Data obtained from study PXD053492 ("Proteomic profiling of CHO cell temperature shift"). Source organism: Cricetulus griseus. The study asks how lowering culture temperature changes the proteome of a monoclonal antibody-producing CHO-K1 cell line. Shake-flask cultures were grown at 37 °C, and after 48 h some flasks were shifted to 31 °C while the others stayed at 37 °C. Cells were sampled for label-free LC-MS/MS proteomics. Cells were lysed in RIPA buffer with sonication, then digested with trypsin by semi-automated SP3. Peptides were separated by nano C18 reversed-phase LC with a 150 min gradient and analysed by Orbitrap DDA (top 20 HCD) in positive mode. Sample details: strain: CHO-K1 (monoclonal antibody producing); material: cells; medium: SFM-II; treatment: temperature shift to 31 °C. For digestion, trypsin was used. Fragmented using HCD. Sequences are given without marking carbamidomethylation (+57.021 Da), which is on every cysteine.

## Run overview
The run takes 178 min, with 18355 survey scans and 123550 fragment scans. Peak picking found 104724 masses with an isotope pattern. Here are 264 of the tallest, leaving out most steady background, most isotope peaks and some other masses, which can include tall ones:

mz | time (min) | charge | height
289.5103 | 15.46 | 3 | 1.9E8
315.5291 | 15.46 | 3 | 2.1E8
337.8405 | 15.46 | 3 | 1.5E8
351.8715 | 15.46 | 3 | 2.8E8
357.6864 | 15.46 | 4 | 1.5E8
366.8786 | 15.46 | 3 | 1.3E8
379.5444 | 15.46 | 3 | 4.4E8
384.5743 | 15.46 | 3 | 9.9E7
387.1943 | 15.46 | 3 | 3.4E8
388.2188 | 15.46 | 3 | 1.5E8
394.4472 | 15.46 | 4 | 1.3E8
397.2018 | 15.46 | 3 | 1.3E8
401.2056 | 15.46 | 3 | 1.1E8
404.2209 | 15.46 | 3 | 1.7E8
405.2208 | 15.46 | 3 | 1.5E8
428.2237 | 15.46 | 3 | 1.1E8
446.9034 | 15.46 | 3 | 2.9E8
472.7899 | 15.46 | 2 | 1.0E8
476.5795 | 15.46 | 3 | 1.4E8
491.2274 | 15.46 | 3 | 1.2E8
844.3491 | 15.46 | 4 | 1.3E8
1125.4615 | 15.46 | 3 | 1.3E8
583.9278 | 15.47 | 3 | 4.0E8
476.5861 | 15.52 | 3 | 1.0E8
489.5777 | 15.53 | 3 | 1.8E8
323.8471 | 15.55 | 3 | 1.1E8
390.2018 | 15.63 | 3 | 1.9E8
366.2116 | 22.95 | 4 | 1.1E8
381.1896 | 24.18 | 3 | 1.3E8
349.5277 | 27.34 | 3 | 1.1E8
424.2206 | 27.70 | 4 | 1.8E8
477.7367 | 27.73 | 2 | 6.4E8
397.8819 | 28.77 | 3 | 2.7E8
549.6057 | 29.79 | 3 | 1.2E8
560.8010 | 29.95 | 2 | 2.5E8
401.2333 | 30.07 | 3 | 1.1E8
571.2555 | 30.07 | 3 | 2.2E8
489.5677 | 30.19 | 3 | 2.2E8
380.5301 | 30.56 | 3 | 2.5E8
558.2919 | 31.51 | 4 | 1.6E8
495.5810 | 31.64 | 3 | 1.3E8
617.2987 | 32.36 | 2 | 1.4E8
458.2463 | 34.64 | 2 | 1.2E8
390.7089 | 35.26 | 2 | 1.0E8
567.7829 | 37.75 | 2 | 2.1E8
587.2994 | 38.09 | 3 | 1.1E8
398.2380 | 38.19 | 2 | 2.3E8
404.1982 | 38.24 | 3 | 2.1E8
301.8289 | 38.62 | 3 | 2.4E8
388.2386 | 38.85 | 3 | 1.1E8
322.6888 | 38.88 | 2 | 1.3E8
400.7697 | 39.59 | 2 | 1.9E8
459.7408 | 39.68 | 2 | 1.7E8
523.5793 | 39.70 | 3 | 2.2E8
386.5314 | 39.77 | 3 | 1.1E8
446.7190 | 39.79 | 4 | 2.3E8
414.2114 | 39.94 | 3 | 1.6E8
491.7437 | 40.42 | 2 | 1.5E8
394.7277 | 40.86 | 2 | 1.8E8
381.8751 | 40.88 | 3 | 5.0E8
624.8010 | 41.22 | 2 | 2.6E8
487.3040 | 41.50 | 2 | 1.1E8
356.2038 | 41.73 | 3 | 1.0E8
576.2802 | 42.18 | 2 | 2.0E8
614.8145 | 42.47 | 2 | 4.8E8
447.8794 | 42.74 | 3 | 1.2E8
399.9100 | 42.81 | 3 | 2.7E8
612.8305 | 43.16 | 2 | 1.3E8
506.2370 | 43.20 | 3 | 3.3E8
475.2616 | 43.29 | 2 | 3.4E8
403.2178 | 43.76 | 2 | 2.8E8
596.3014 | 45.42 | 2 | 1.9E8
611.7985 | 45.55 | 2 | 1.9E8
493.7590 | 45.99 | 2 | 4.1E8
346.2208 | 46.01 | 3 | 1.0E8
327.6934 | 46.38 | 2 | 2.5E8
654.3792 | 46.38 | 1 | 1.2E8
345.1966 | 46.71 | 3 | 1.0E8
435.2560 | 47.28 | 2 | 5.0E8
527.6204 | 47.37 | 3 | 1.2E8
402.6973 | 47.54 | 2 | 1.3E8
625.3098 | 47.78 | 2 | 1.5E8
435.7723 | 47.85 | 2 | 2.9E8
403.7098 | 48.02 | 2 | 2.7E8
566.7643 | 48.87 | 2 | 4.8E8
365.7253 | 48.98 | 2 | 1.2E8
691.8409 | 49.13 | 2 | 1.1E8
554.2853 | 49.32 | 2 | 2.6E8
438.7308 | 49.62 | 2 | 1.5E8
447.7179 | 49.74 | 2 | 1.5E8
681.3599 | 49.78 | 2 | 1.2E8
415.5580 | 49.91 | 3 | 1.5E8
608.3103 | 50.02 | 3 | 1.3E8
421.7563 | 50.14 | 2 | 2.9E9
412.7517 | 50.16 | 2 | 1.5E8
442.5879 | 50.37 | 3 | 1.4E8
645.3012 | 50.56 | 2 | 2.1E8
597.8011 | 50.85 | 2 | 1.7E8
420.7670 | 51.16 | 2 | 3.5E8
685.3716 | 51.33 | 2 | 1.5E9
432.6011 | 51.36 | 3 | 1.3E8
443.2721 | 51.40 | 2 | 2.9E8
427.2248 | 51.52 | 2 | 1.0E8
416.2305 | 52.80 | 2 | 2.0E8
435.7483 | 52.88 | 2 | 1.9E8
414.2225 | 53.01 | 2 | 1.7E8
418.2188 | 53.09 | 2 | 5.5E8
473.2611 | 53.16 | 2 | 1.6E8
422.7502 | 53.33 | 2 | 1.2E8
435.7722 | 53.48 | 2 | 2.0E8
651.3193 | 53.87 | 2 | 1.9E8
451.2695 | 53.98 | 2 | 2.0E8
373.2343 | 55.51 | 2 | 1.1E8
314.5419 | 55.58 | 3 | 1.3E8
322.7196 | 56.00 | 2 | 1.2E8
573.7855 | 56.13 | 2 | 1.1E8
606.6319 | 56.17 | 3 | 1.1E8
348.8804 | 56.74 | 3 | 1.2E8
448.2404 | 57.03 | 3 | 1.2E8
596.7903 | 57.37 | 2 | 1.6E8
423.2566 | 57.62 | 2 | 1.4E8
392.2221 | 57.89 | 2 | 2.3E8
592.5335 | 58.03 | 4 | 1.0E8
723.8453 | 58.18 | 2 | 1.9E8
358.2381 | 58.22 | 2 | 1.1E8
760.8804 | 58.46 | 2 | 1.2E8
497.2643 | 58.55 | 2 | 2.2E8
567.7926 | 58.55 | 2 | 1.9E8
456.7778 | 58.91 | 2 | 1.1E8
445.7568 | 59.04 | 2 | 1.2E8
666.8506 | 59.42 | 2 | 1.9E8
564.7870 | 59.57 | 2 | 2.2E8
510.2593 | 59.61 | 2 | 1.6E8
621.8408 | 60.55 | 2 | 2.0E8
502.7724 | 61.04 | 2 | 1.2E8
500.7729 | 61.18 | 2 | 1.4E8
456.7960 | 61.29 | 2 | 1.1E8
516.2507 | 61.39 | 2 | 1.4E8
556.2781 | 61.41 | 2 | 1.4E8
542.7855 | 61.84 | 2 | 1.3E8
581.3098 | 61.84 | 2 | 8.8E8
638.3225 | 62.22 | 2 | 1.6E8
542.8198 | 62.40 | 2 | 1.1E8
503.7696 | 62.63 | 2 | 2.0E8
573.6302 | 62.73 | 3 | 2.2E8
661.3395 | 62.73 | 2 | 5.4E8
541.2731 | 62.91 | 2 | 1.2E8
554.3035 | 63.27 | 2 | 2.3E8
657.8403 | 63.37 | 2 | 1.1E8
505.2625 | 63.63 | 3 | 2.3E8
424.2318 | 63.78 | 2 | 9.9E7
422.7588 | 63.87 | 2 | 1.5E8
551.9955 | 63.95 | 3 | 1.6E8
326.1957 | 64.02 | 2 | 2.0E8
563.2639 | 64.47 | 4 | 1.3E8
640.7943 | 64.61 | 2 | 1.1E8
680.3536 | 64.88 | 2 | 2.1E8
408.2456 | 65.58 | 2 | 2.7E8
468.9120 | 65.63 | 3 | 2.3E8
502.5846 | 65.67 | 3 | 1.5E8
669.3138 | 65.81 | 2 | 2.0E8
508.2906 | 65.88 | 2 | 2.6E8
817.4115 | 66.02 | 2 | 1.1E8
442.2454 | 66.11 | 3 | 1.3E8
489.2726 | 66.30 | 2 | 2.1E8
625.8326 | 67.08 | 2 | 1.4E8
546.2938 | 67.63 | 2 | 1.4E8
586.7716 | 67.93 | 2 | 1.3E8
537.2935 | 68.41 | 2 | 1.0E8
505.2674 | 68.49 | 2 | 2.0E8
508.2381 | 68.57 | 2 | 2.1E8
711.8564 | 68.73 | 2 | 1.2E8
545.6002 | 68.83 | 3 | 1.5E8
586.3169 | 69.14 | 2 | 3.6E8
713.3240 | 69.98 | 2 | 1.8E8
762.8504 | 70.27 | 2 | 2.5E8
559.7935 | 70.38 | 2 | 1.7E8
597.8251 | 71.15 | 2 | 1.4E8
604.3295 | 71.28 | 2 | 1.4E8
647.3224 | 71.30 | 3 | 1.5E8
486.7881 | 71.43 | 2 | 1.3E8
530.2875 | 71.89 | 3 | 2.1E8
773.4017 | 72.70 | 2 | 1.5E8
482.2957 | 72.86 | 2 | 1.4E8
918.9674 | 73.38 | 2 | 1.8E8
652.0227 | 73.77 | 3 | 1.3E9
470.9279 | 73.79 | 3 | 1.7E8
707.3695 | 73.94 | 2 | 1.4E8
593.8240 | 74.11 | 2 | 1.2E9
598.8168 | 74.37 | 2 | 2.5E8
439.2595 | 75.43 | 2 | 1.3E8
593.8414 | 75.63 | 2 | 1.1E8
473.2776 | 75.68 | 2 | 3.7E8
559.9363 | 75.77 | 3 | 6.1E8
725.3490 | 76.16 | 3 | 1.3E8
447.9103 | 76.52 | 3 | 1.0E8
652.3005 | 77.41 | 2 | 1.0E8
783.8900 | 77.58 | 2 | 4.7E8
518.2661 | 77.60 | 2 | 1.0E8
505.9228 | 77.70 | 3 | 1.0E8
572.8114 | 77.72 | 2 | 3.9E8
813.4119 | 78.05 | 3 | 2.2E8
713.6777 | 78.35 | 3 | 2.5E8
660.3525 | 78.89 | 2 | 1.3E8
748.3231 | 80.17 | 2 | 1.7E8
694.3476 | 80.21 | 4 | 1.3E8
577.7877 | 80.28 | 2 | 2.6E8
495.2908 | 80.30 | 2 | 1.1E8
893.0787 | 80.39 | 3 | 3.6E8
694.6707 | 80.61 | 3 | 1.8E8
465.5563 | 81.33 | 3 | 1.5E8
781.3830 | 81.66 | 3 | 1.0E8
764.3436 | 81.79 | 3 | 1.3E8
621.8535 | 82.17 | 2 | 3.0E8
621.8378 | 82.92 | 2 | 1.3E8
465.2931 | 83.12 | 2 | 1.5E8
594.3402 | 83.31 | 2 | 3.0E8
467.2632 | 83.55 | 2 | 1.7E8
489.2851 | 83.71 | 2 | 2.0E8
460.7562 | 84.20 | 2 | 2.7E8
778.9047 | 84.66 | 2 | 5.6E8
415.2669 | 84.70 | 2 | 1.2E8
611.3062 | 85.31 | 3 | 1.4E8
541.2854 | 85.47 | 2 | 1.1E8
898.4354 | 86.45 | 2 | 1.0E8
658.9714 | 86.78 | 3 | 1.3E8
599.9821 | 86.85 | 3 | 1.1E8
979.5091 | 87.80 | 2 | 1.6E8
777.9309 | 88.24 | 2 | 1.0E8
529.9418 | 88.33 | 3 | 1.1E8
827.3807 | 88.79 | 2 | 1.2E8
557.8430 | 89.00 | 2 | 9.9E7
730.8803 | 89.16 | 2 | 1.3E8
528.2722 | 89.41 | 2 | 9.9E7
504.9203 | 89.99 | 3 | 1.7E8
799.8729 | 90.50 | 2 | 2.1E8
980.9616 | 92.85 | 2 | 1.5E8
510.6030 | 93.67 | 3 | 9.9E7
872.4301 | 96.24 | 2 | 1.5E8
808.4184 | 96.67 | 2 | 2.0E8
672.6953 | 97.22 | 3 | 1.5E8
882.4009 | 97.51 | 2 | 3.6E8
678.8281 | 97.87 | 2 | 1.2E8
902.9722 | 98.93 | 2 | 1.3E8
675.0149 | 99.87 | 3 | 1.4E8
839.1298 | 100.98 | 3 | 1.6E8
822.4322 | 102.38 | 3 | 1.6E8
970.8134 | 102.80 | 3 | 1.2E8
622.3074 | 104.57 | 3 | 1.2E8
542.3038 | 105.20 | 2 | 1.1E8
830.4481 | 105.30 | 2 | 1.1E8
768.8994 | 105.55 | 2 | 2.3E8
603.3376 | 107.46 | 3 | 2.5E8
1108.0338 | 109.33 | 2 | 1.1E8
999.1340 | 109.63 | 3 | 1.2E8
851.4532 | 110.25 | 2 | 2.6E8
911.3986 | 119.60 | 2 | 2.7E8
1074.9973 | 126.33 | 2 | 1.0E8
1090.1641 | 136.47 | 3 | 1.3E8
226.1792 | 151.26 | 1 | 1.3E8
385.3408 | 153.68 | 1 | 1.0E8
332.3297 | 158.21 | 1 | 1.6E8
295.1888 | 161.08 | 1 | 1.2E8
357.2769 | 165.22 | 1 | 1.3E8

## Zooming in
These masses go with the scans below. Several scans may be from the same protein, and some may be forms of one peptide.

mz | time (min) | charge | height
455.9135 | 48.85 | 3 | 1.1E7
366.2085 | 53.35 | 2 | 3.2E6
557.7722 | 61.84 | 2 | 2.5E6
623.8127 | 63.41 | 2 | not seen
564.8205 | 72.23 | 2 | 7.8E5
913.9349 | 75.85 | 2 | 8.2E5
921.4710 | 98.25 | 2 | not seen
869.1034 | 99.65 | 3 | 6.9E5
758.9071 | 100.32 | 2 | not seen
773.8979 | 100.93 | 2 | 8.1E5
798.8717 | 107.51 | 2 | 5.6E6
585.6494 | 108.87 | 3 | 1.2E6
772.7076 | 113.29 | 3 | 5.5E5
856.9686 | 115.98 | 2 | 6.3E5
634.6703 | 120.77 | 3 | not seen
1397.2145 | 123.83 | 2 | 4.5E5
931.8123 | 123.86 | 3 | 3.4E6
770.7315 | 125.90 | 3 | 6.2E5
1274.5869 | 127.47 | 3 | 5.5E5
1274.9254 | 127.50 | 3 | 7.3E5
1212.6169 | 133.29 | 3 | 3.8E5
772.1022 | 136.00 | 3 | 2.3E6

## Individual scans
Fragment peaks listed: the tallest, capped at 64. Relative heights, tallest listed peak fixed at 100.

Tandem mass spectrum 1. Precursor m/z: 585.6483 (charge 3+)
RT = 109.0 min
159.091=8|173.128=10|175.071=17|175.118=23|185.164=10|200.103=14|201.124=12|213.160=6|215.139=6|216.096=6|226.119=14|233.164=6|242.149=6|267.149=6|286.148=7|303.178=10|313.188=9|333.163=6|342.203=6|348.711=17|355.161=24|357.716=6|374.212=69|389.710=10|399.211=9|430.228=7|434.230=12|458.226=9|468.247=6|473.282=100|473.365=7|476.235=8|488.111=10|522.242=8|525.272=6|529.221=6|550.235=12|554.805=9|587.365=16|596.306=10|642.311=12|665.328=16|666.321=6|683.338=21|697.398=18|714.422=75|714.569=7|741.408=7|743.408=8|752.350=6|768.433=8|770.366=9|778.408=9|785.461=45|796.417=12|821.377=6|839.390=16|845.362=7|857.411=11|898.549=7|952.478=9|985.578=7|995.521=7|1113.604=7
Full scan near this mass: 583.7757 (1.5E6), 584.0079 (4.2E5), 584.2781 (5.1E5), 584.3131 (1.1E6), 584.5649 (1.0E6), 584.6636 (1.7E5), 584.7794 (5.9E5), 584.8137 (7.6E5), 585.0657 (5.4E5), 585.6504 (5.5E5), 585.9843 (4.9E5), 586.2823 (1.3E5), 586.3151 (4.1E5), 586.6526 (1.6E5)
ID: SSPQELGASLAQLVAQR, probability 0.99
Peak annotations: 175.118 = y(1), 303.178 = y(2), 374.212 = y(3), 473.282 = y(4), 714.422 = y(6), 357.716 = y(6)++, 785.461 = y(7), 898.549 = y(8), 985.578 = y(9), 175.071 = b(2), 529.221 = b(5), 642.311 = b(6), 770.366 = b(8), 857.411 = b(9), 286.148 = y(2)-NH3, 697.398 = y(6)-NH3, 768.433 = y(7)-NH3, 752.350 = b(8)-H2O, 839.390 = b(9)-H2O, 952.478 = b(10)-H2O, 173.128 = internal SL-CO, 185.164 = internal LV-CO, 200.103 = internal AQ, 201.124 = internal SL, 213.160 = internal LV, 216.096 = internal GAS, 226.119 = internal PQ, 242.149 = internal QL, 313.188 = internal LAQ, 355.161 = internal PQE, 468.247 = internal PQEL, 596.306 = internal PQELGA

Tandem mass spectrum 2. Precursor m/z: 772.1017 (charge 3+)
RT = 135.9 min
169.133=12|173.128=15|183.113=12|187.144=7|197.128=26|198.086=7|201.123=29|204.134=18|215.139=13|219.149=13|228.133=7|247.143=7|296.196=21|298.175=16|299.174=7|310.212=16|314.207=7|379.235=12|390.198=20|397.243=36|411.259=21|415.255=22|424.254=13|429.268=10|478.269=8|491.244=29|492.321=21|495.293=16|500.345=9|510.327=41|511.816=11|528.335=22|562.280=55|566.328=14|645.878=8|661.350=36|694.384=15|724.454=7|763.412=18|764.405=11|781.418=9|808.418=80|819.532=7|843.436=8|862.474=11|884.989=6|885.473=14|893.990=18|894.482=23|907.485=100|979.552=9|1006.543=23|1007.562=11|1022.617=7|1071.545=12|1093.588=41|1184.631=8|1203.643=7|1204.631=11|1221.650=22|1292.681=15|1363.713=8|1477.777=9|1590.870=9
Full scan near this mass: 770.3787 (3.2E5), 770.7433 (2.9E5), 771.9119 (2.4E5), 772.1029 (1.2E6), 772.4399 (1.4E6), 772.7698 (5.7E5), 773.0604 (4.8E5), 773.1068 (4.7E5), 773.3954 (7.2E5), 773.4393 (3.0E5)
ID: VTLTLPVLNAAQSVVFVATGEGK, probability 0.99
Peak annotations: 204.134 = y(2), 390.198 = y(4), 491.244 = y(5), 562.280 = y(6), 661.350 = y(7), 808.418 = y(8), 907.485 = y(9), 1006.543 = y(10), 1093.588 = y(11), 1221.650 = y(12), 1292.681 = y(13), 1363.713 = y(14), 1477.777 = y(15), 893.990 = y(18)++, 201.123 = b(2), 314.207 = b(3), 415.255 = b(4), 528.335 = b(5), 724.454 = b(7), 1022.617 = b(10), 1203.643 = y(12)-H2O, 1204.631 = y(12)-NH3, 884.989 = y(18)-H2O++, 885.473 = y(18)-NH3++, 183.113 = b(2)-H2O, 296.196 = b(3)-H2O, 397.243 = b(4)-H2O, 510.327 = b(5)-H2O, 819.532 = b(8)-H2O, 173.128 = a(2), 500.345 = a(5), 169.133 = internal PV-CO, 187.144 = internal TL-CO, 197.128 = internal PV, 215.139 = internal TL, 219.149 = internal VF-CO, 228.133 = internal LN, 247.143 = internal VF, 310.212 = internal LPV, 411.259 = internal TLPV, 424.254 = internal PVLN, 429.268 = internal TLTL, 495.293 = internal PVLNA, 566.328 = internal PVLNAA

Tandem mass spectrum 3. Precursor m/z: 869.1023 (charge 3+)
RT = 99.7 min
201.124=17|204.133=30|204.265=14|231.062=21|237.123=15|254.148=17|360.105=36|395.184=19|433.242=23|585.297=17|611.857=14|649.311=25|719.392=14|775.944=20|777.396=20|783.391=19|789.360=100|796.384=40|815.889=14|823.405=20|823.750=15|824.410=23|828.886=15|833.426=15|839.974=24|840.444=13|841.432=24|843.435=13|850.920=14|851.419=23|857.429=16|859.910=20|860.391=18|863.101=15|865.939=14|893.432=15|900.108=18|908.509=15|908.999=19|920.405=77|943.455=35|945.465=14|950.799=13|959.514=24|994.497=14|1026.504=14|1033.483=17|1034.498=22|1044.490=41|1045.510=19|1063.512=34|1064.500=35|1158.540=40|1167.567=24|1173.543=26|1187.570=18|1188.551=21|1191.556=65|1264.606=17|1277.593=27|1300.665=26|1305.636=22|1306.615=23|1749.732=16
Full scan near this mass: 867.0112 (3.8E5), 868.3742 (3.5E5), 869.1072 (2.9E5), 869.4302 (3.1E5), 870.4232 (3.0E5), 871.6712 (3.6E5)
ID: LKTDIEEQETLLGTIMPEEESAK as its M+1 isotope, probability 0.90
Peak annotations: 789.360 = y(7), 395.184 = y(7)++, 920.405 = y(8), 1033.483 = y(9), 1191.556 = y(11), 824.410 = y(15)++, 1187.570 = b(10), 1300.665 = b(11), 201.124 = y(2)-NH3, 1173.543 = y(11)-H2O, 815.889 = y(15)-NH3++, 777.396 = b(14)-H2O++, 863.101 = parent-NH3+++

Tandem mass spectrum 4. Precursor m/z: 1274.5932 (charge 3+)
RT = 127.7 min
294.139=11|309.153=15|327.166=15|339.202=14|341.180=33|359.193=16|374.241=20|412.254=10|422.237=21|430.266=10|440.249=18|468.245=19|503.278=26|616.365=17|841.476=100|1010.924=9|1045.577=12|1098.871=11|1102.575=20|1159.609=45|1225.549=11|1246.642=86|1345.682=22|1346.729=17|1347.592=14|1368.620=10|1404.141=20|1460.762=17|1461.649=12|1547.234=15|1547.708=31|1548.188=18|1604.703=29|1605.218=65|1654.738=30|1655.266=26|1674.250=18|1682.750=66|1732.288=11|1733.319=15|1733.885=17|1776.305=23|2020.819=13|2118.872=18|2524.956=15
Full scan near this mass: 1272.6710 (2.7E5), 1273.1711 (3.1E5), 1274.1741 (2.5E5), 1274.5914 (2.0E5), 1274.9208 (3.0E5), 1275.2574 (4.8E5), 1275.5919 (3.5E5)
ID: GTISVGVDATDLFDRYDEDYEDVSGGGFPQIEINK, probability 0.90
Peak annotations: 374.241 = y(3), 503.278 = y(4), 616.365 = y(5), 841.476 = y(7), 1045.577 = y(9), 1102.575 = y(10), 1159.609 = y(11), 1246.642 = y(12), 1460.762 = y(14), 1604.703 = y(28)++, 1682.750 = y(30)++, 1732.288 = y(31)++, 359.193 = b(4), 1674.250 = y(30)-NH3++, 341.180 = b(4)-H2O, 440.249 = b(5)-H2O, 339.202 = internal PQI, 468.245 = internal PQIE, 1605.218 = y(28)++ isotope

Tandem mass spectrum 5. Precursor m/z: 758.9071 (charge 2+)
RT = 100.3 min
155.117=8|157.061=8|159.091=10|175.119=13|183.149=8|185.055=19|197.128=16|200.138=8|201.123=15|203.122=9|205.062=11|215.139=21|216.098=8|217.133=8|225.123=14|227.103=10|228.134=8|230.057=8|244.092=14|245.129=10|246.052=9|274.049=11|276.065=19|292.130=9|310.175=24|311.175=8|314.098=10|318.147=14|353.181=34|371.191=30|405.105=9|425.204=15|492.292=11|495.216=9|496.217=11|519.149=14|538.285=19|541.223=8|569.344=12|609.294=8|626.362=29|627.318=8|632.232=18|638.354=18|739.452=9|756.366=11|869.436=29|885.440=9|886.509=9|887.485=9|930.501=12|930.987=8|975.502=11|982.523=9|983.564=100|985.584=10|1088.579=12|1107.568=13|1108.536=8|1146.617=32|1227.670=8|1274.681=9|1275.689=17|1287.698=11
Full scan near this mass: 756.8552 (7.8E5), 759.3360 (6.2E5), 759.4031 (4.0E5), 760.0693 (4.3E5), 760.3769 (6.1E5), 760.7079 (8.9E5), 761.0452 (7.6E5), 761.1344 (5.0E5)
ID: EIQYPFLGPVPTR, probability 0.99
Peak annotations: 175.119 = y(1), 569.344 = y(5), 626.362 = y(6), 739.452 = y(7), 886.509 = y(8), 983.564 = y(9), 492.292 = y(9)++, 1146.617 = y(10), 1274.681 = y(11), 371.191 = b(3), 225.123 = b(2)-H2O, 353.181 = b(3)-H2O, 215.139 = a(2)

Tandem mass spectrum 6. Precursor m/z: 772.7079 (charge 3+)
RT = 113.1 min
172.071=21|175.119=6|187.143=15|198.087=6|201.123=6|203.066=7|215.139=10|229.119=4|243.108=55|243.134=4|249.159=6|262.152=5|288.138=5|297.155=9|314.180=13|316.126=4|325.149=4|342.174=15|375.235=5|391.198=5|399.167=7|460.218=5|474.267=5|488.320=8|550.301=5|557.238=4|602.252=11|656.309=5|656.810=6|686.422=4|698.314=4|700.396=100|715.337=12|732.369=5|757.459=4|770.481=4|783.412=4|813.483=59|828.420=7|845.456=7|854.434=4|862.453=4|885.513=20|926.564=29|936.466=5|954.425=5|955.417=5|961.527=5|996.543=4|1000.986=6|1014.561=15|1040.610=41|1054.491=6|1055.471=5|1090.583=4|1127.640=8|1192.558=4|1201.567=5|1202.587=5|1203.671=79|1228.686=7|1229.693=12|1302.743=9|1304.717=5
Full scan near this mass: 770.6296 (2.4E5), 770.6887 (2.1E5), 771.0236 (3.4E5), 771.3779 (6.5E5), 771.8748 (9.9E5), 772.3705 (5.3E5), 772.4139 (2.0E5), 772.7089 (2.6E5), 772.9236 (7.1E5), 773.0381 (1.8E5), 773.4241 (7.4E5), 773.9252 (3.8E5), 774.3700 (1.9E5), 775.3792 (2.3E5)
ID: SDLEM[+15.9949]QYETLQ[+0.9840]EELMALKK, probability 0.45; another sequence or form, probability 0.55
Peak annotations: 1090.583 = y(9), 1203.671 = y(10), 1304.717 = y(11), 936.466 = y(15)++, 1000.986 = y(16)++, 203.066 = b(2), 686.422 = y(6)-NH3, 854.434 = y(14)-NH3++

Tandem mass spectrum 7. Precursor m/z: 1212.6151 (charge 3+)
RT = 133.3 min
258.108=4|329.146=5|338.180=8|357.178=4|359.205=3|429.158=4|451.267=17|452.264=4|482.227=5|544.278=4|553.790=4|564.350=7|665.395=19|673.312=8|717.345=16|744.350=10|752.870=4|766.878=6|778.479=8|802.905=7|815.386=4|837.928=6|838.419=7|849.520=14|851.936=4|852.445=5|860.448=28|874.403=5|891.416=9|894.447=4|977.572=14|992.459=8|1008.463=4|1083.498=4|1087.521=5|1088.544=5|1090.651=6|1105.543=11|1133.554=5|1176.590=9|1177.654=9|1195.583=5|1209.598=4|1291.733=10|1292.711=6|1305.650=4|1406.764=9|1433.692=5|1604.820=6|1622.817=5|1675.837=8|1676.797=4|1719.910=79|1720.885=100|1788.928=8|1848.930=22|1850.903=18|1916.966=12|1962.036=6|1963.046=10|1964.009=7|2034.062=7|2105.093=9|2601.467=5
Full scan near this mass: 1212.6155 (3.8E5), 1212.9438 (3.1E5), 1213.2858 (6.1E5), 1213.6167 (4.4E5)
ID: TGKQEEAFTLAQEVAALEPTDDNSLQALTILYR, probability 0.99
Peak annotations: 338.180 = y(2), 451.267 = y(3), 564.350 = y(4), 665.395 = y(5), 778.479 = y(6), 849.520 = y(7), 977.572 = y(8), 1090.651 = y(9), 1291.733 = y(11), 1406.764 = y(12), 1622.817 = y(14), 1719.910 = y(15), 860.448 = y(15)++, 1848.930 = y(16), 1962.036 = y(17), 544.278 = b(5), 673.312 = b(6), 744.350 = b(7), 891.416 = b(8), 992.459 = b(9), 1105.543 = b(10), 1176.590 = b(11), 1433.692 = b(13), 717.345 = b(13)++, 766.878 = b(14)++, 837.928 = b(16)++, 894.447 = b(17)++, 1916.966 = b(18), 1604.820 = y(14)-H2O, 802.905 = y(14)-H2O++, 851.936 = y(15)-NH3++, 874.403 = b(8)-NH3, 1087.521 = b(10)-H2O, 1088.544 = b(10)-NH3, 258.108 = internal QE, 329.146 = internal AQE, 357.178 = internal QEV, 429.158 = internal PTDD, 852.445 = y(15)-NH3++ isotope, 1963.046 = y(17) isotope

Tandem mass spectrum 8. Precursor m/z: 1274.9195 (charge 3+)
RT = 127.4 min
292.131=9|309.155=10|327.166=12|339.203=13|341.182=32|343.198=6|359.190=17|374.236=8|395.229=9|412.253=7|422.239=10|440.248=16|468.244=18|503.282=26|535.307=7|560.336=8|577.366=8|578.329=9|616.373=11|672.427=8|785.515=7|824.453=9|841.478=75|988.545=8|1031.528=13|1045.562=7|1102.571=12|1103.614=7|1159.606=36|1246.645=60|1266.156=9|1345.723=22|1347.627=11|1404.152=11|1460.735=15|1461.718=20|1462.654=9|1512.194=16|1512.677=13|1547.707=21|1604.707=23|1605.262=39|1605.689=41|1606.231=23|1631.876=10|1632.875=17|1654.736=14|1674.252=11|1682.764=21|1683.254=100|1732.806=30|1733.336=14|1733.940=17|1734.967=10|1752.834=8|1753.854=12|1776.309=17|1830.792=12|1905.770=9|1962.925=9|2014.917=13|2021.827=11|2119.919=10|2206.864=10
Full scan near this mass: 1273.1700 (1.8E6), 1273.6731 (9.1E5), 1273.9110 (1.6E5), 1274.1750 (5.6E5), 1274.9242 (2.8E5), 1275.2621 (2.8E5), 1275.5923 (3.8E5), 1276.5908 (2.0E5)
ID: no reliable match

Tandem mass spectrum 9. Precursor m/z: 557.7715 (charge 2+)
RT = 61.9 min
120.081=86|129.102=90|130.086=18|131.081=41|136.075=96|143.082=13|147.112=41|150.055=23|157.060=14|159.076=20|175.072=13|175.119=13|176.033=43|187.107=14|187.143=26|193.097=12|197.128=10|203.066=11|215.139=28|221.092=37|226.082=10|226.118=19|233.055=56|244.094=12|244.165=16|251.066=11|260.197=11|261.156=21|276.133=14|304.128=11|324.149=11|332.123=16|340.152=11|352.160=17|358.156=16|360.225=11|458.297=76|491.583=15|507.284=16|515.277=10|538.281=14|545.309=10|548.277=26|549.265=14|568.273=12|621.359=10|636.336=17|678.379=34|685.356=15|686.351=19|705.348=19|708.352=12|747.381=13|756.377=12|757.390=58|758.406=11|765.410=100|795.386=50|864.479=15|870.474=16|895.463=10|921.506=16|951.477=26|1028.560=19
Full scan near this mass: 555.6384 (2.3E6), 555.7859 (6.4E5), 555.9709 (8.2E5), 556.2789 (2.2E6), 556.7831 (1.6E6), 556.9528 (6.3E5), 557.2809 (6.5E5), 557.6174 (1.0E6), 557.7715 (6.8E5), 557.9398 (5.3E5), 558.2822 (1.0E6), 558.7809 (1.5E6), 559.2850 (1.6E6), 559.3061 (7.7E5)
ID: YGESGYPTLK, probability 0.75; another sequence or form, probability 0.25
Peak annotations: 147.112 = y(1), 260.197 = y(2), 458.297 = y(4), 621.359 = y(5), 678.379 = y(6), 765.410 = y(7), 951.477 = y(9), 221.092 = b(2), 129.102 = y(1)-H2O, 130.086 = y(1)-NH3, 332.123 = b(3)-H2O, 193.097 = a(2), 549.265 = parent-NH3++, 136.075 = imm. Y

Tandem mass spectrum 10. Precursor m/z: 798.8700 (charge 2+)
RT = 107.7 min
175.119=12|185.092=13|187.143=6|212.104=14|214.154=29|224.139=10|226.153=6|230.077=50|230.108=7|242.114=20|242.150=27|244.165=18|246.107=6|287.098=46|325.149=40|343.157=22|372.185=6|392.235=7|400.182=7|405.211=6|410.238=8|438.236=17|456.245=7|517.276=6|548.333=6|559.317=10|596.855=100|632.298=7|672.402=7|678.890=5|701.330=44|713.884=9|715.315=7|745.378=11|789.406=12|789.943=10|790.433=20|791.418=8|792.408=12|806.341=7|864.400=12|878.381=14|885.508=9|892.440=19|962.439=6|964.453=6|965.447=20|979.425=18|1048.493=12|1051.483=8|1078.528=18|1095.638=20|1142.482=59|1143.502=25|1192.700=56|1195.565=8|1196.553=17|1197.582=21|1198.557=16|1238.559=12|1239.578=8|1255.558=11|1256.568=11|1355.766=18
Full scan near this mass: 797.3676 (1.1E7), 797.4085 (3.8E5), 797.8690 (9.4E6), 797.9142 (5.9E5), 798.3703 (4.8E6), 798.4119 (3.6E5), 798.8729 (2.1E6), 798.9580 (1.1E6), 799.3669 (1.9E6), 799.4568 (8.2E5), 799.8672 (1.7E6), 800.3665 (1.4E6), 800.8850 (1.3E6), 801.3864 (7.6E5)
ID: TGSLCWFLDEAAAR, probability 0.90
Peak annotations: 175.119 = y(1), 517.276 = y(5), 632.298 = y(6), 745.378 = y(7), 892.440 = y(8), 1078.528 = y(9), 1238.559 = y(10), 246.107 = b(3), 965.447 = b(8)
Probable co-eluting peptide: QIYPPINVLPSLSR/2 at m/z 798.95, with 242.150 = b(2), 405.211 = b(3), 559.317 = y(5), 672.402 = y(6), 885.508 = y(8), 1192.700 = y(11), 1355.766 = y(12)

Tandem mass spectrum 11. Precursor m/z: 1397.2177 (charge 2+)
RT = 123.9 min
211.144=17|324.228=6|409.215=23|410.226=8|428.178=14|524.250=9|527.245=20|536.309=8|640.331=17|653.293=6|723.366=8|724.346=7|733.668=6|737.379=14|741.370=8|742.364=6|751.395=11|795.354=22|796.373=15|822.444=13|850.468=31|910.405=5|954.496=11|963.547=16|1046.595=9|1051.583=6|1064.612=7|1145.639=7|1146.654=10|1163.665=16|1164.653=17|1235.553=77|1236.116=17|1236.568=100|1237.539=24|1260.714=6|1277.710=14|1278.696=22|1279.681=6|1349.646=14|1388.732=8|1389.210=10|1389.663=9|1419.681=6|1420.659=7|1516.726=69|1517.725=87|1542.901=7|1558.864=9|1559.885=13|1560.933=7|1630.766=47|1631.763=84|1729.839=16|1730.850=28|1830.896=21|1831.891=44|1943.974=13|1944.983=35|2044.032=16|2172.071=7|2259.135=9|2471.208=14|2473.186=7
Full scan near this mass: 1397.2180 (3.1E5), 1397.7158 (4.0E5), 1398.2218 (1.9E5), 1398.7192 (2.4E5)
ID: LPIPDSQVLTVNPALPVEDAAEDYAR, probability 0.98
Peak annotations: 409.215 = y(3), 524.250 = y(4), 653.293 = y(5), 795.354 = y(7), 910.405 = y(8), 1235.553 = y(11), 1419.681 = y(13), 1516.726 = y(14), 1630.766 = y(15), 1729.839 = y(16), 1830.896 = y(17), 1943.974 = y(18), 211.144 = b(2), 324.228 = b(3), 536.309 = b(5), 751.395 = b(7), 850.468 = b(8), 963.547 = b(9), 1064.612 = b(10), 1163.665 = b(11), 1277.710 = b(12), 1558.864 = b(15), 1046.595 = b(10)-H2O, 1145.639 = b(11)-H2O, 1146.654 = b(11)-NH3, 428.178 = internal PDSQ, 527.245 = internal PDSQV, 640.331 = internal PDSQVL, 1517.725 = y(14) isotope, 1631.763 = y(15) isotope, 1730.850 = y(16) isotope, 1831.891 = y(17) isotope

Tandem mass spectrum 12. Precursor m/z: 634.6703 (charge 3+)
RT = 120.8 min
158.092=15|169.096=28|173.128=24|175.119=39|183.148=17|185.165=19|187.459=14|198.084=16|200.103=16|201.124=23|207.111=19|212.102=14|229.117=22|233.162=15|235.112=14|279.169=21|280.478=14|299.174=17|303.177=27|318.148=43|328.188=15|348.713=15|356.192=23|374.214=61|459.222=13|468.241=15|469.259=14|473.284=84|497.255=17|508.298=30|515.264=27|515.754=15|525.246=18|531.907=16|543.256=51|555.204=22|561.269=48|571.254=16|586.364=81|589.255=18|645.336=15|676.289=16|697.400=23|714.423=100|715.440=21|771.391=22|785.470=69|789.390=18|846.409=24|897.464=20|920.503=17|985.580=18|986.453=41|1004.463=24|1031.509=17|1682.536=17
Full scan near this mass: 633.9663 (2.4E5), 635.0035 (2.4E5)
Against scan 1, this peptide measures about 147.07 Da heavier. The peaks in common include scan 1's y(1), y(2), y(3), y(4), y(6), y(7) and y(9). Moved by the same mass: that scan's b(5) to 676.289 (b(6) here), b(6) to 789.390 (b(7) here), b(9) to 1004.463 (b(10) here).
ID: FSSPQELGASLAQLVAQR, probability 0.99
Peak annotations: 175.119 = y(1), 303.177 = y(2), 374.214 = y(3), 473.284 = y(4), 586.364 = y(5), 714.423 = y(6), 785.470 = y(7), 985.580 = y(9), 235.112 = b(2), 676.289 = b(6), 789.390 = b(7), 846.409 = b(8), 1004.463 = b(10), 158.092 = y(1)-NH3, 697.400 = y(6)-NH3, 986.453 = b(10)-H2O, 207.111 = a(2), 173.128 = internal SL-CO, 200.103 = internal AQ, 201.124 = internal SL, 299.174 = internal VAQ

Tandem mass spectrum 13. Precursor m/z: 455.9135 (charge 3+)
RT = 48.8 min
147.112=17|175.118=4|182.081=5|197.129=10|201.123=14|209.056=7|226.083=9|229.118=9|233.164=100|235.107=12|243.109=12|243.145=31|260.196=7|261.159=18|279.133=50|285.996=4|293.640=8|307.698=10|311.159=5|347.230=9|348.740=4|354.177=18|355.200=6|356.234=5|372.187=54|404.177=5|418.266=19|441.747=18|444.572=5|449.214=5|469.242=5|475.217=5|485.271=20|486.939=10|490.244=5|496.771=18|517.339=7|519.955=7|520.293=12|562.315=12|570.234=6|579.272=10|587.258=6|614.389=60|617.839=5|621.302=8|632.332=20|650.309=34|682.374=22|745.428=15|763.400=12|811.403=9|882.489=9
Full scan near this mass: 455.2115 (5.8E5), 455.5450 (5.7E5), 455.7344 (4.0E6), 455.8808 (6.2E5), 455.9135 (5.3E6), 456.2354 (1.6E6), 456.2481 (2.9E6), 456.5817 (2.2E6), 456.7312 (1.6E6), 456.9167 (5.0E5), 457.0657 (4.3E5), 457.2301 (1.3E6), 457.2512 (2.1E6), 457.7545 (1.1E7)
ID: NQLQHMPVASIK, probability 0.99
Peak annotations: 147.112 = y(1), 260.196 = y(2), 347.230 = y(3), 418.266 = y(4), 517.339 = y(5), 614.389 = y(6), 307.698 = y(6)++, 745.428 = y(7), 882.489 = y(8), 441.747 = y(8)++, 562.315 = y(10)++, 243.109 = b(2), 621.302 = b(5), 311.159 = b(5)++, 201.123 = y(4)-NH3++, 496.771 = y(9)-H2O++, 617.839 = y(11)-NH3++, 226.083 = b(2)-NH3, 355.200 = internal PVAS

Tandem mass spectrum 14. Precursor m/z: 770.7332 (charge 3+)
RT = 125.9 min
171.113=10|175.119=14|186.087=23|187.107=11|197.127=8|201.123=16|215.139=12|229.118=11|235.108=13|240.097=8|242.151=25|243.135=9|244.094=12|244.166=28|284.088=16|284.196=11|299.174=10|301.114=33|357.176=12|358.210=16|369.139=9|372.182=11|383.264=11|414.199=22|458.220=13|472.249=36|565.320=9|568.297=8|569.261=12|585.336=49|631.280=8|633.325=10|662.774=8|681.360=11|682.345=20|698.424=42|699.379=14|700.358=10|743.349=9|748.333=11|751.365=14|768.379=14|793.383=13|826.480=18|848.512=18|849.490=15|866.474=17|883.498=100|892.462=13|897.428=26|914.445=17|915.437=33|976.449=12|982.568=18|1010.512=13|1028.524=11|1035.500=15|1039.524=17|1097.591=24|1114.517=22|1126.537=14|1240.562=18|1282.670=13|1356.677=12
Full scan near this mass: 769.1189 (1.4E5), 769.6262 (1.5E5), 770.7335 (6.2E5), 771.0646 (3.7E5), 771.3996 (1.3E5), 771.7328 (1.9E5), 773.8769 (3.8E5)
ID: QTLDQLSEIGQDVGQLLNNPK, probability 0.99
Peak annotations: 244.166 = y(2), 358.210 = y(3), 472.249 = y(4), 585.336 = y(5), 698.424 = y(6), 826.480 = y(7), 883.498 = y(8), 982.568 = y(9), 1097.591 = y(10), 1282.670 = y(12), 458.220 = b(4), 699.379 = b(6), 915.437 = b(8), 1028.524 = b(9), 866.474 = y(8)-NH3, 633.325 = y(12)-NH3++, 569.261 = b(5)-NH3, 681.360 = b(6)-H2O, 682.345 = b(6)-NH3, 768.379 = b(7)-H2O, 897.428 = b(8)-H2O, 1010.512 = b(9)-H2O, 171.113 = internal IG, 186.087 = internal GQ, 197.127 = internal TL-H2O, 201.123 = internal LS, 215.139 = internal TL, 229.118 = internal LD, 242.151 = internal QL, 243.135 = internal EI, 244.094 = internal DQ, 299.174 = internal IGQ, 301.114 = internal GQD, 357.176 = internal LDQ, 414.199 = internal IGQD

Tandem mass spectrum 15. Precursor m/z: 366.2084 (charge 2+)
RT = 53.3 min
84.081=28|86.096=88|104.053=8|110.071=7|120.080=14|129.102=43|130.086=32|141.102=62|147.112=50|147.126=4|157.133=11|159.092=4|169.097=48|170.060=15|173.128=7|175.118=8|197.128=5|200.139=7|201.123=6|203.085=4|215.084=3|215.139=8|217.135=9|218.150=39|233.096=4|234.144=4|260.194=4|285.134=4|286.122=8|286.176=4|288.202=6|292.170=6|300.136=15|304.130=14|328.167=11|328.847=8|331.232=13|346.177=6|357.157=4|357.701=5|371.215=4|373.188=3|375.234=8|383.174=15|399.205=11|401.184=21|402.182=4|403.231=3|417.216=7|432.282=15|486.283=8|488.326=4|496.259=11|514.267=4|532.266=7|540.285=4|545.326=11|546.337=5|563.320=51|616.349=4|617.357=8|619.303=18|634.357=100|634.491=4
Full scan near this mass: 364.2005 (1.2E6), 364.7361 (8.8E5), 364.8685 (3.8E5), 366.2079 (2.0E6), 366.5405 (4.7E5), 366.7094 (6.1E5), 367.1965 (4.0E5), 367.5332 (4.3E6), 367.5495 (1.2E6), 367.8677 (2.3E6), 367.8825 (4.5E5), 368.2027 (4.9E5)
ID: KAEANAK, probability 0.90
Peak annotations: 147.112 = y(1), 218.150 = y(2), 403.231 = y(4), 532.266 = y(5), 200.139 = b(2), 514.267 = b(5), 129.102 = y(1)-H2O, 130.086 = y(1)-NH3, 201.123 = y(2)-NH3, 496.259 = b(5)-H2O, 84.081 = imm. K-NH3

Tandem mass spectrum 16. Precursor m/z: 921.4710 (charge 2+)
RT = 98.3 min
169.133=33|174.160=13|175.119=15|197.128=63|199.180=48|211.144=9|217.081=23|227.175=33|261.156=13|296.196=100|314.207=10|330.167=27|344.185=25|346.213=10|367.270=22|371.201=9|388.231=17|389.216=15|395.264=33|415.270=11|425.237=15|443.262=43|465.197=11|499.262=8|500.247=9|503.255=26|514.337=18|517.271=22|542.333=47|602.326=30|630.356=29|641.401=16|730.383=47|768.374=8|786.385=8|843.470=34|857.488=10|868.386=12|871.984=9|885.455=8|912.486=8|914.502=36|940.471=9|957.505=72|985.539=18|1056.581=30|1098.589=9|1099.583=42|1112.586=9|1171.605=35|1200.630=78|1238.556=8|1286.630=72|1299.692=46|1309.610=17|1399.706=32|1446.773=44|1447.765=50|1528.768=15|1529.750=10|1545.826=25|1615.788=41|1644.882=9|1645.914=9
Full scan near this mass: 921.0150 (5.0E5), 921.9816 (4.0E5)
ID: LLSELDDVNLQVDNVR, probability 0.90
Peak annotations: 175.119 = y(1), 388.231 = y(3), 503.255 = y(4), 602.326 = y(5), 730.383 = y(6), 843.470 = y(7), 957.505 = y(8), 1056.581 = y(9), 1171.605 = y(10), 1286.630 = y(11), 1399.706 = y(12), 1528.768 = y(13), 1615.788 = y(14), 227.175 = b(2), 314.207 = b(3), 786.385 = b(7), 885.455 = b(8), 1112.586 = b(10), 371.201 = y(3)-NH3, 940.471 = y(8)-NH3, 296.196 = b(3)-H2O, 425.237 = b(4)-H2O, 768.374 = b(7)-H2O, 199.180 = a(2), 912.486 = parent-H2O++, 217.081 = internal SE, 330.167 = internal LSE

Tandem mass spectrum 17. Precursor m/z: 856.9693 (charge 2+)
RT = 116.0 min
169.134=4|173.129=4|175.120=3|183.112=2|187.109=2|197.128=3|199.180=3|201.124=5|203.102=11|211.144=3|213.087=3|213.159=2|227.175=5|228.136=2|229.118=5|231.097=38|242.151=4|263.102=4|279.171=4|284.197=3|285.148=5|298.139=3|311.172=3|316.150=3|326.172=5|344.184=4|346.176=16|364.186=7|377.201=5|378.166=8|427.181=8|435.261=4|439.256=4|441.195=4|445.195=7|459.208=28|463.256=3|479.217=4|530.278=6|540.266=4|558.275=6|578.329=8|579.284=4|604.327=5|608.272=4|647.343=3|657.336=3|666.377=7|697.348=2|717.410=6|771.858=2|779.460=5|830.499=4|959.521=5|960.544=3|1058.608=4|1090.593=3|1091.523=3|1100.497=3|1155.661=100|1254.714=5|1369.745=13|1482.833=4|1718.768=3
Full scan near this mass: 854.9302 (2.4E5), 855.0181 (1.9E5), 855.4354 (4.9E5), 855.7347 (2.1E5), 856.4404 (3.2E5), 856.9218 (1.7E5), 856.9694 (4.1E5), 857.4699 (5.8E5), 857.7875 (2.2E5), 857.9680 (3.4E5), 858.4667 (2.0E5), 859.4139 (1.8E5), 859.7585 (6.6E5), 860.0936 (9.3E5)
ID: TEIDVPVEILNITEK, probability 0.99
Peak annotations: 377.201 = y(3), 604.327 = y(5), 717.410 = y(6), 830.499 = y(7), 1058.608 = y(9), 1155.661 = y(10), 578.329 = y(10)++, 1254.714 = y(11), 1369.745 = y(12), 1482.833 = y(13), 231.097 = b(2), 344.184 = b(3), 459.208 = b(4), 558.275 = b(5), 213.087 = b(2)-H2O, 326.172 = b(3)-H2O, 441.195 = b(4)-H2O, 540.266 = b(5)-H2O, 203.102 = a(2), 530.278 = a(5), 169.134 = internal VP-CO, 197.128 = internal VP, 199.180 = internal IL-CO, 201.124 = internal ID-CO, 227.175 = internal IL, 229.118 = internal ID, 439.256 = internal PVEI, 666.377 = internal PVEILN

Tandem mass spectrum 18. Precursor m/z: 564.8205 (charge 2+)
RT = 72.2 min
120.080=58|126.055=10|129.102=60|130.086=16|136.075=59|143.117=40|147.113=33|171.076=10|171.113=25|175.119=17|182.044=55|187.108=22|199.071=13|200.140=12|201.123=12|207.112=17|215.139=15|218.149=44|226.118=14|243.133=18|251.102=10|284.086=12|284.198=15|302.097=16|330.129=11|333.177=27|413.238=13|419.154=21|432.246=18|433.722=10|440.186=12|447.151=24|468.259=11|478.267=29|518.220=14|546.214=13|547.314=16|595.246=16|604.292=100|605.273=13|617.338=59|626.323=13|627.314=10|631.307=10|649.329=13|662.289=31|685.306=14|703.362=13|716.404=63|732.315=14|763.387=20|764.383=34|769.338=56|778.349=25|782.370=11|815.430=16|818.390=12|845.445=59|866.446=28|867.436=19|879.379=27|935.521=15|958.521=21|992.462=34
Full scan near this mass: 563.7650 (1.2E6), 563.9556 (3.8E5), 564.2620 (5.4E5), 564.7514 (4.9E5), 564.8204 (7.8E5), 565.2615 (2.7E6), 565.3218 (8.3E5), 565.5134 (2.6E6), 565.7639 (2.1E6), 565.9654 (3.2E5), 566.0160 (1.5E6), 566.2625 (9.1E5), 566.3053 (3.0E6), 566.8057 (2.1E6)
ID: GLLEVSQNLR, probability 0.99
Peak annotations: 175.119 = y(1), 617.338 = y(5), 716.404 = y(6), 845.445 = y(7), 958.521 = y(8), 171.113 = b(2), 284.198 = b(3), 413.238 = b(4), 143.117 = a(2)

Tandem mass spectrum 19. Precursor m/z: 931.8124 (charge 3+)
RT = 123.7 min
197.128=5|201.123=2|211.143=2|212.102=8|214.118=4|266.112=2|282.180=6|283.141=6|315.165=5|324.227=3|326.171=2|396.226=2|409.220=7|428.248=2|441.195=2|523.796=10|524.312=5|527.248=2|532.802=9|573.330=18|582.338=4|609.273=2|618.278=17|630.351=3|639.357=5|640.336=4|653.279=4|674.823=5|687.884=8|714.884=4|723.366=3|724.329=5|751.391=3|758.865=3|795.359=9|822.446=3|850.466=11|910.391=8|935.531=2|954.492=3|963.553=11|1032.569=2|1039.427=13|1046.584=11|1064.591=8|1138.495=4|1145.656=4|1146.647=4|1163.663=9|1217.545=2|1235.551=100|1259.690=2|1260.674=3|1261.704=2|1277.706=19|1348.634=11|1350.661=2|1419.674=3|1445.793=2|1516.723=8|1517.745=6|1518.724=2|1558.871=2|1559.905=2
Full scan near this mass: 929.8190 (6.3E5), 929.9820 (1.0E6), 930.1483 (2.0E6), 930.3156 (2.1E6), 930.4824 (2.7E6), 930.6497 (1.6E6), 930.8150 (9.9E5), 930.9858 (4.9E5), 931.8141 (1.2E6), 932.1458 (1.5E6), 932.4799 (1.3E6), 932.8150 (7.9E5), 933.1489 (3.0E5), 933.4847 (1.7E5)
The same neutral mass as scan 11, in a different charge state and at about the same time. Shared peaks include that scan's b(15), y(3), y(5), y(7), y(8), y(11), y(13) and y(14).
ID: LPIPDSQVLTVNPALPVEDAAEDYAR, probability 0.98
Peak annotations: 409.220 = y(3), 653.279 = y(5), 724.329 = y(6), 795.359 = y(7), 910.391 = y(8), 1039.427 = y(9), 1138.495 = y(10), 1235.551 = y(11), 618.278 = y(11)++, 1348.634 = y(12), 674.823 = y(12)++, 1419.674 = y(13), 1516.723 = y(14), 758.865 = y(14)++, 211.143 = b(2), 324.227 = b(3), 751.391 = b(7), 850.466 = b(8), 963.553 = b(9), 1064.591 = b(10), 1163.663 = b(11), 1277.706 = b(12), 1445.793 = b(14), 1558.871 = b(15), 1217.545 = y(11)-H2O, 609.273 = y(11)-H2O++, 1046.584 = b(10)-H2O, 1145.656 = b(11)-H2O, 1146.647 = b(11)-NH3, 1259.690 = b(12)-H2O, 1260.674 = b(12)-NH3, 197.128 = internal PV, 201.123 = internal TV, 212.102 = internal NP, 214.118 = internal VN, 282.180 = internal PAL, 283.141 = internal NPA, 315.165 = internal SQV, 326.171 = internal IPD, 396.226 = internal NPAL, 428.248 = internal SQVL, 441.195 = internal PVED, 527.248 = internal PDSQV

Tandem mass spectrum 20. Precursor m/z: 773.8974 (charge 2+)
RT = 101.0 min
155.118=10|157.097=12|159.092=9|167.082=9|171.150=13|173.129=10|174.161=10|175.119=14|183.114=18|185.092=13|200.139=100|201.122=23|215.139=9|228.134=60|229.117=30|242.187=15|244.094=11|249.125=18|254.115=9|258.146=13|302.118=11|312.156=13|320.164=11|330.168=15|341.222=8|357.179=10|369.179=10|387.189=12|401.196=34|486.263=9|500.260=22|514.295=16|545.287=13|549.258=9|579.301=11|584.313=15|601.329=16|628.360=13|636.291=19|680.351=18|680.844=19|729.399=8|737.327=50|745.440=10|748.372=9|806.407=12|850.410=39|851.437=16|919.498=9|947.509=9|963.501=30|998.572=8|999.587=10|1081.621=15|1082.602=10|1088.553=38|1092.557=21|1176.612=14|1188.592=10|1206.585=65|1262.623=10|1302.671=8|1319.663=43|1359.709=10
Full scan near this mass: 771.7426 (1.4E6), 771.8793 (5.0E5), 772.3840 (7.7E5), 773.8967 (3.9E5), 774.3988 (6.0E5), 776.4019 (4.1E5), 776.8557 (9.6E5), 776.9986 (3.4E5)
ID: NIINELLTSGDTEK, probability 0.99
Peak annotations: 549.258 = y(5), 636.291 = y(6), 737.327 = y(7), 850.410 = y(8), 963.501 = y(9), 1092.557 = y(10), 1206.585 = y(11), 1319.663 = y(12), 228.134 = b(2), 341.222 = b(3), 584.313 = b(5), 258.146 = y(2)-H2O, 1188.592 = y(11)-H2O, 680.351 = b(6)-NH3, 200.139 = a(2), 215.139 = internal LT, 244.094 = internal NE, 357.179 = internal INE

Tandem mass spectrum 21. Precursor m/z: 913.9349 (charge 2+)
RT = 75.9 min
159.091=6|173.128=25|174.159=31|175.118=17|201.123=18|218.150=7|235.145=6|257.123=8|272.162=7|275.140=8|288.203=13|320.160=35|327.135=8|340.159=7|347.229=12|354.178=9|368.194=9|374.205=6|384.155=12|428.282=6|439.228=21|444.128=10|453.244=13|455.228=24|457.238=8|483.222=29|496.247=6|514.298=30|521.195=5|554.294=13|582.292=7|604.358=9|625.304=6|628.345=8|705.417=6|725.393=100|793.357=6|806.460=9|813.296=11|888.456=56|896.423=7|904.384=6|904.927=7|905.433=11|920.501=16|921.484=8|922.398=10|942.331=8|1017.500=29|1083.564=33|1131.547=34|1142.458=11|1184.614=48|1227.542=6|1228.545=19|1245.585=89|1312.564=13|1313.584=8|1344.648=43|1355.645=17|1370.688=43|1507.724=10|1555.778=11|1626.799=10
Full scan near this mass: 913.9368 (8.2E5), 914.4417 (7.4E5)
ID: VGYYVNNEYPNPELR, probability 0.99
Peak annotations: 175.118 = y(1), 288.203 = y(2), 514.298 = y(4), 628.345 = y(5), 725.393 = y(6), 888.456 = y(7), 1017.500 = y(8), 1131.547 = y(9), 1245.585 = y(10), 1344.648 = y(11), 1507.724 = y(12), 320.160 = b(3), 483.222 = b(4), 582.292 = b(5), 1313.584 = b(11), 793.357 = b(7)-NH3, 922.398 = b(8)-NH3, 455.228 = a(4), 554.294 = a(5), 904.927 = parent-H2O++, 905.433 = parent-NH3++, 327.135 = internal YY, 384.155 = internal GYY

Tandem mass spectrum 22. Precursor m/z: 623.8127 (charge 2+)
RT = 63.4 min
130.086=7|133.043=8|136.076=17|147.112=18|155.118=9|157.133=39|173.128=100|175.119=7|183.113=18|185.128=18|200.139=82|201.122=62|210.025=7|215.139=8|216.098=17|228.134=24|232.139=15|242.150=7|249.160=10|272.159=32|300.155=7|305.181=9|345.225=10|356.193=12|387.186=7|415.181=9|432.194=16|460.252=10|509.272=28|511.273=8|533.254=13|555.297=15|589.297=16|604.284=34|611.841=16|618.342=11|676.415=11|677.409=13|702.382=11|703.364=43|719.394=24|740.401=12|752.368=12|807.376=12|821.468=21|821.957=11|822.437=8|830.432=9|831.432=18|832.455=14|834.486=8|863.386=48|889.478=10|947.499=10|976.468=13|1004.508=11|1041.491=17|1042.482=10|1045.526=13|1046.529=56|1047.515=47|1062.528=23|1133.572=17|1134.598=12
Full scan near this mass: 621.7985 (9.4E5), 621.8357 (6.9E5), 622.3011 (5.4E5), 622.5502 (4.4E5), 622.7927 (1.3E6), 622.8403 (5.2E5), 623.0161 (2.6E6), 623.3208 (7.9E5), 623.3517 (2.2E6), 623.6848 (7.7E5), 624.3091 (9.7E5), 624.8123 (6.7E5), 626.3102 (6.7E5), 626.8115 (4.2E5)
ID: TVSQQ[+0.9840]LEDLGR, probability 0.60; TVSQ[+0.9840]QLEDLGR, probability 0.30
Peak annotations under the best match: 175.119 = y(1), 232.139 = y(2), 345.225 = y(3), 460.252 = y(4), 589.297 = y(5), 702.382 = y(6), 831.432 = y(7), 1046.529 = y(9), 201.122 = b(2), 183.113 = b(2)-H2O, 173.128 = a(2), 415.181 = internal EDLG

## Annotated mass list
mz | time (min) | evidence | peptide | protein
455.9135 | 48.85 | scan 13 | NQLQHMPVASIK | Rpa2
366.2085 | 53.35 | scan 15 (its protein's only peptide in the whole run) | KAEANAK | Zfp37 (rests on one peptide)
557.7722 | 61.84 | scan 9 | YGESGYPTLK (uncertain) | -
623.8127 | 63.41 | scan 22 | TVSQQ[+0.9840]LEDLGR (site uncertain) | Utrn
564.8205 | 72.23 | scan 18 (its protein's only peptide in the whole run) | GLLEVSQNLR | Tax1 (human T cell leukemia virus type I) binding protein 1 (A0A8C2M121) (rests on one peptide)
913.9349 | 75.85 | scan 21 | VGYYVNNEYPNPELR | Asf1b
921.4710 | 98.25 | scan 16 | LLSELDDVNLQVDNVR | Utrn
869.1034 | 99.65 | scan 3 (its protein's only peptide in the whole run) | LKTDIEEQETLLGTIMPEEESAK as its M+1 isotope | Rad50 (rests on one peptide)
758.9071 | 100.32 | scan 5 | EIQYPFLGPVPTR | Naa25
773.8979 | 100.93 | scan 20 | NIINELLTSGDTEK | Fastkd2
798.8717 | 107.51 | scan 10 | TGSLCWFLDEAAAR | Pgls
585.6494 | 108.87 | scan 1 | SSPQELGASLAQLVAQR | Pgls
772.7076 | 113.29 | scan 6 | SDLEM[+15.9949]QYETLQ[+0.9840]EELMALKK (only a guess) | KRT9 of Homo sapiens (or a close relative), a contaminant, if the peptide is right
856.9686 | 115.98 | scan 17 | TEIDVPVEILNITEK | Sbno1
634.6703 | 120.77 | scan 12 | FSSPQELGASLAQLVAQR | Pgls
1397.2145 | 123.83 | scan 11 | LPIPDSQVLTVNPALPVEDAAEDYAR | Pgls
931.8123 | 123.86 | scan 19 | LPIPDSQVLTVNPALPVEDAAEDYAR | Pgls
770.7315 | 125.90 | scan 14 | QTLDQLSEIGQDVGQLLNNPK | Utrn
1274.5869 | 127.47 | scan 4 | GTISVGVDATDLFDRYDEDYEDVSGGGFPQIEINK | Dnajc11
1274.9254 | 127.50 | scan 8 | unknown | -
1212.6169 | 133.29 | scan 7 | TGKQEEAFTLAQEVAALEPTDDNSLQALTILYR | Naa25
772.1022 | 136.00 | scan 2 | VTLTLPVLNAAQSVVFVATGEGK | Pgls

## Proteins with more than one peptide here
- Scans 1, 2, 10, 11, 12 and 19: 5 peptides of 6-phosphogluconolactonase (Pgls, A0A3L7IEA9). These scans cover residues 12-29, 103-128, 186-208 and 232-245 of its 257 residues.
- Scans 5 and 7: 2 peptides of N-alpha-acetyltransferase 25, NatB auxiliary subunit (Naa25, G3H283). These scans cover residues 58-90 and 748-760 of its 972 residues.
- Scans 14, 16 and 22: 3 peptides of Utrophin (Utrn, A0A8C2MXZ2). These scans cover residues 585-605, 782-792 and 1693-1708 of its 3430 residues.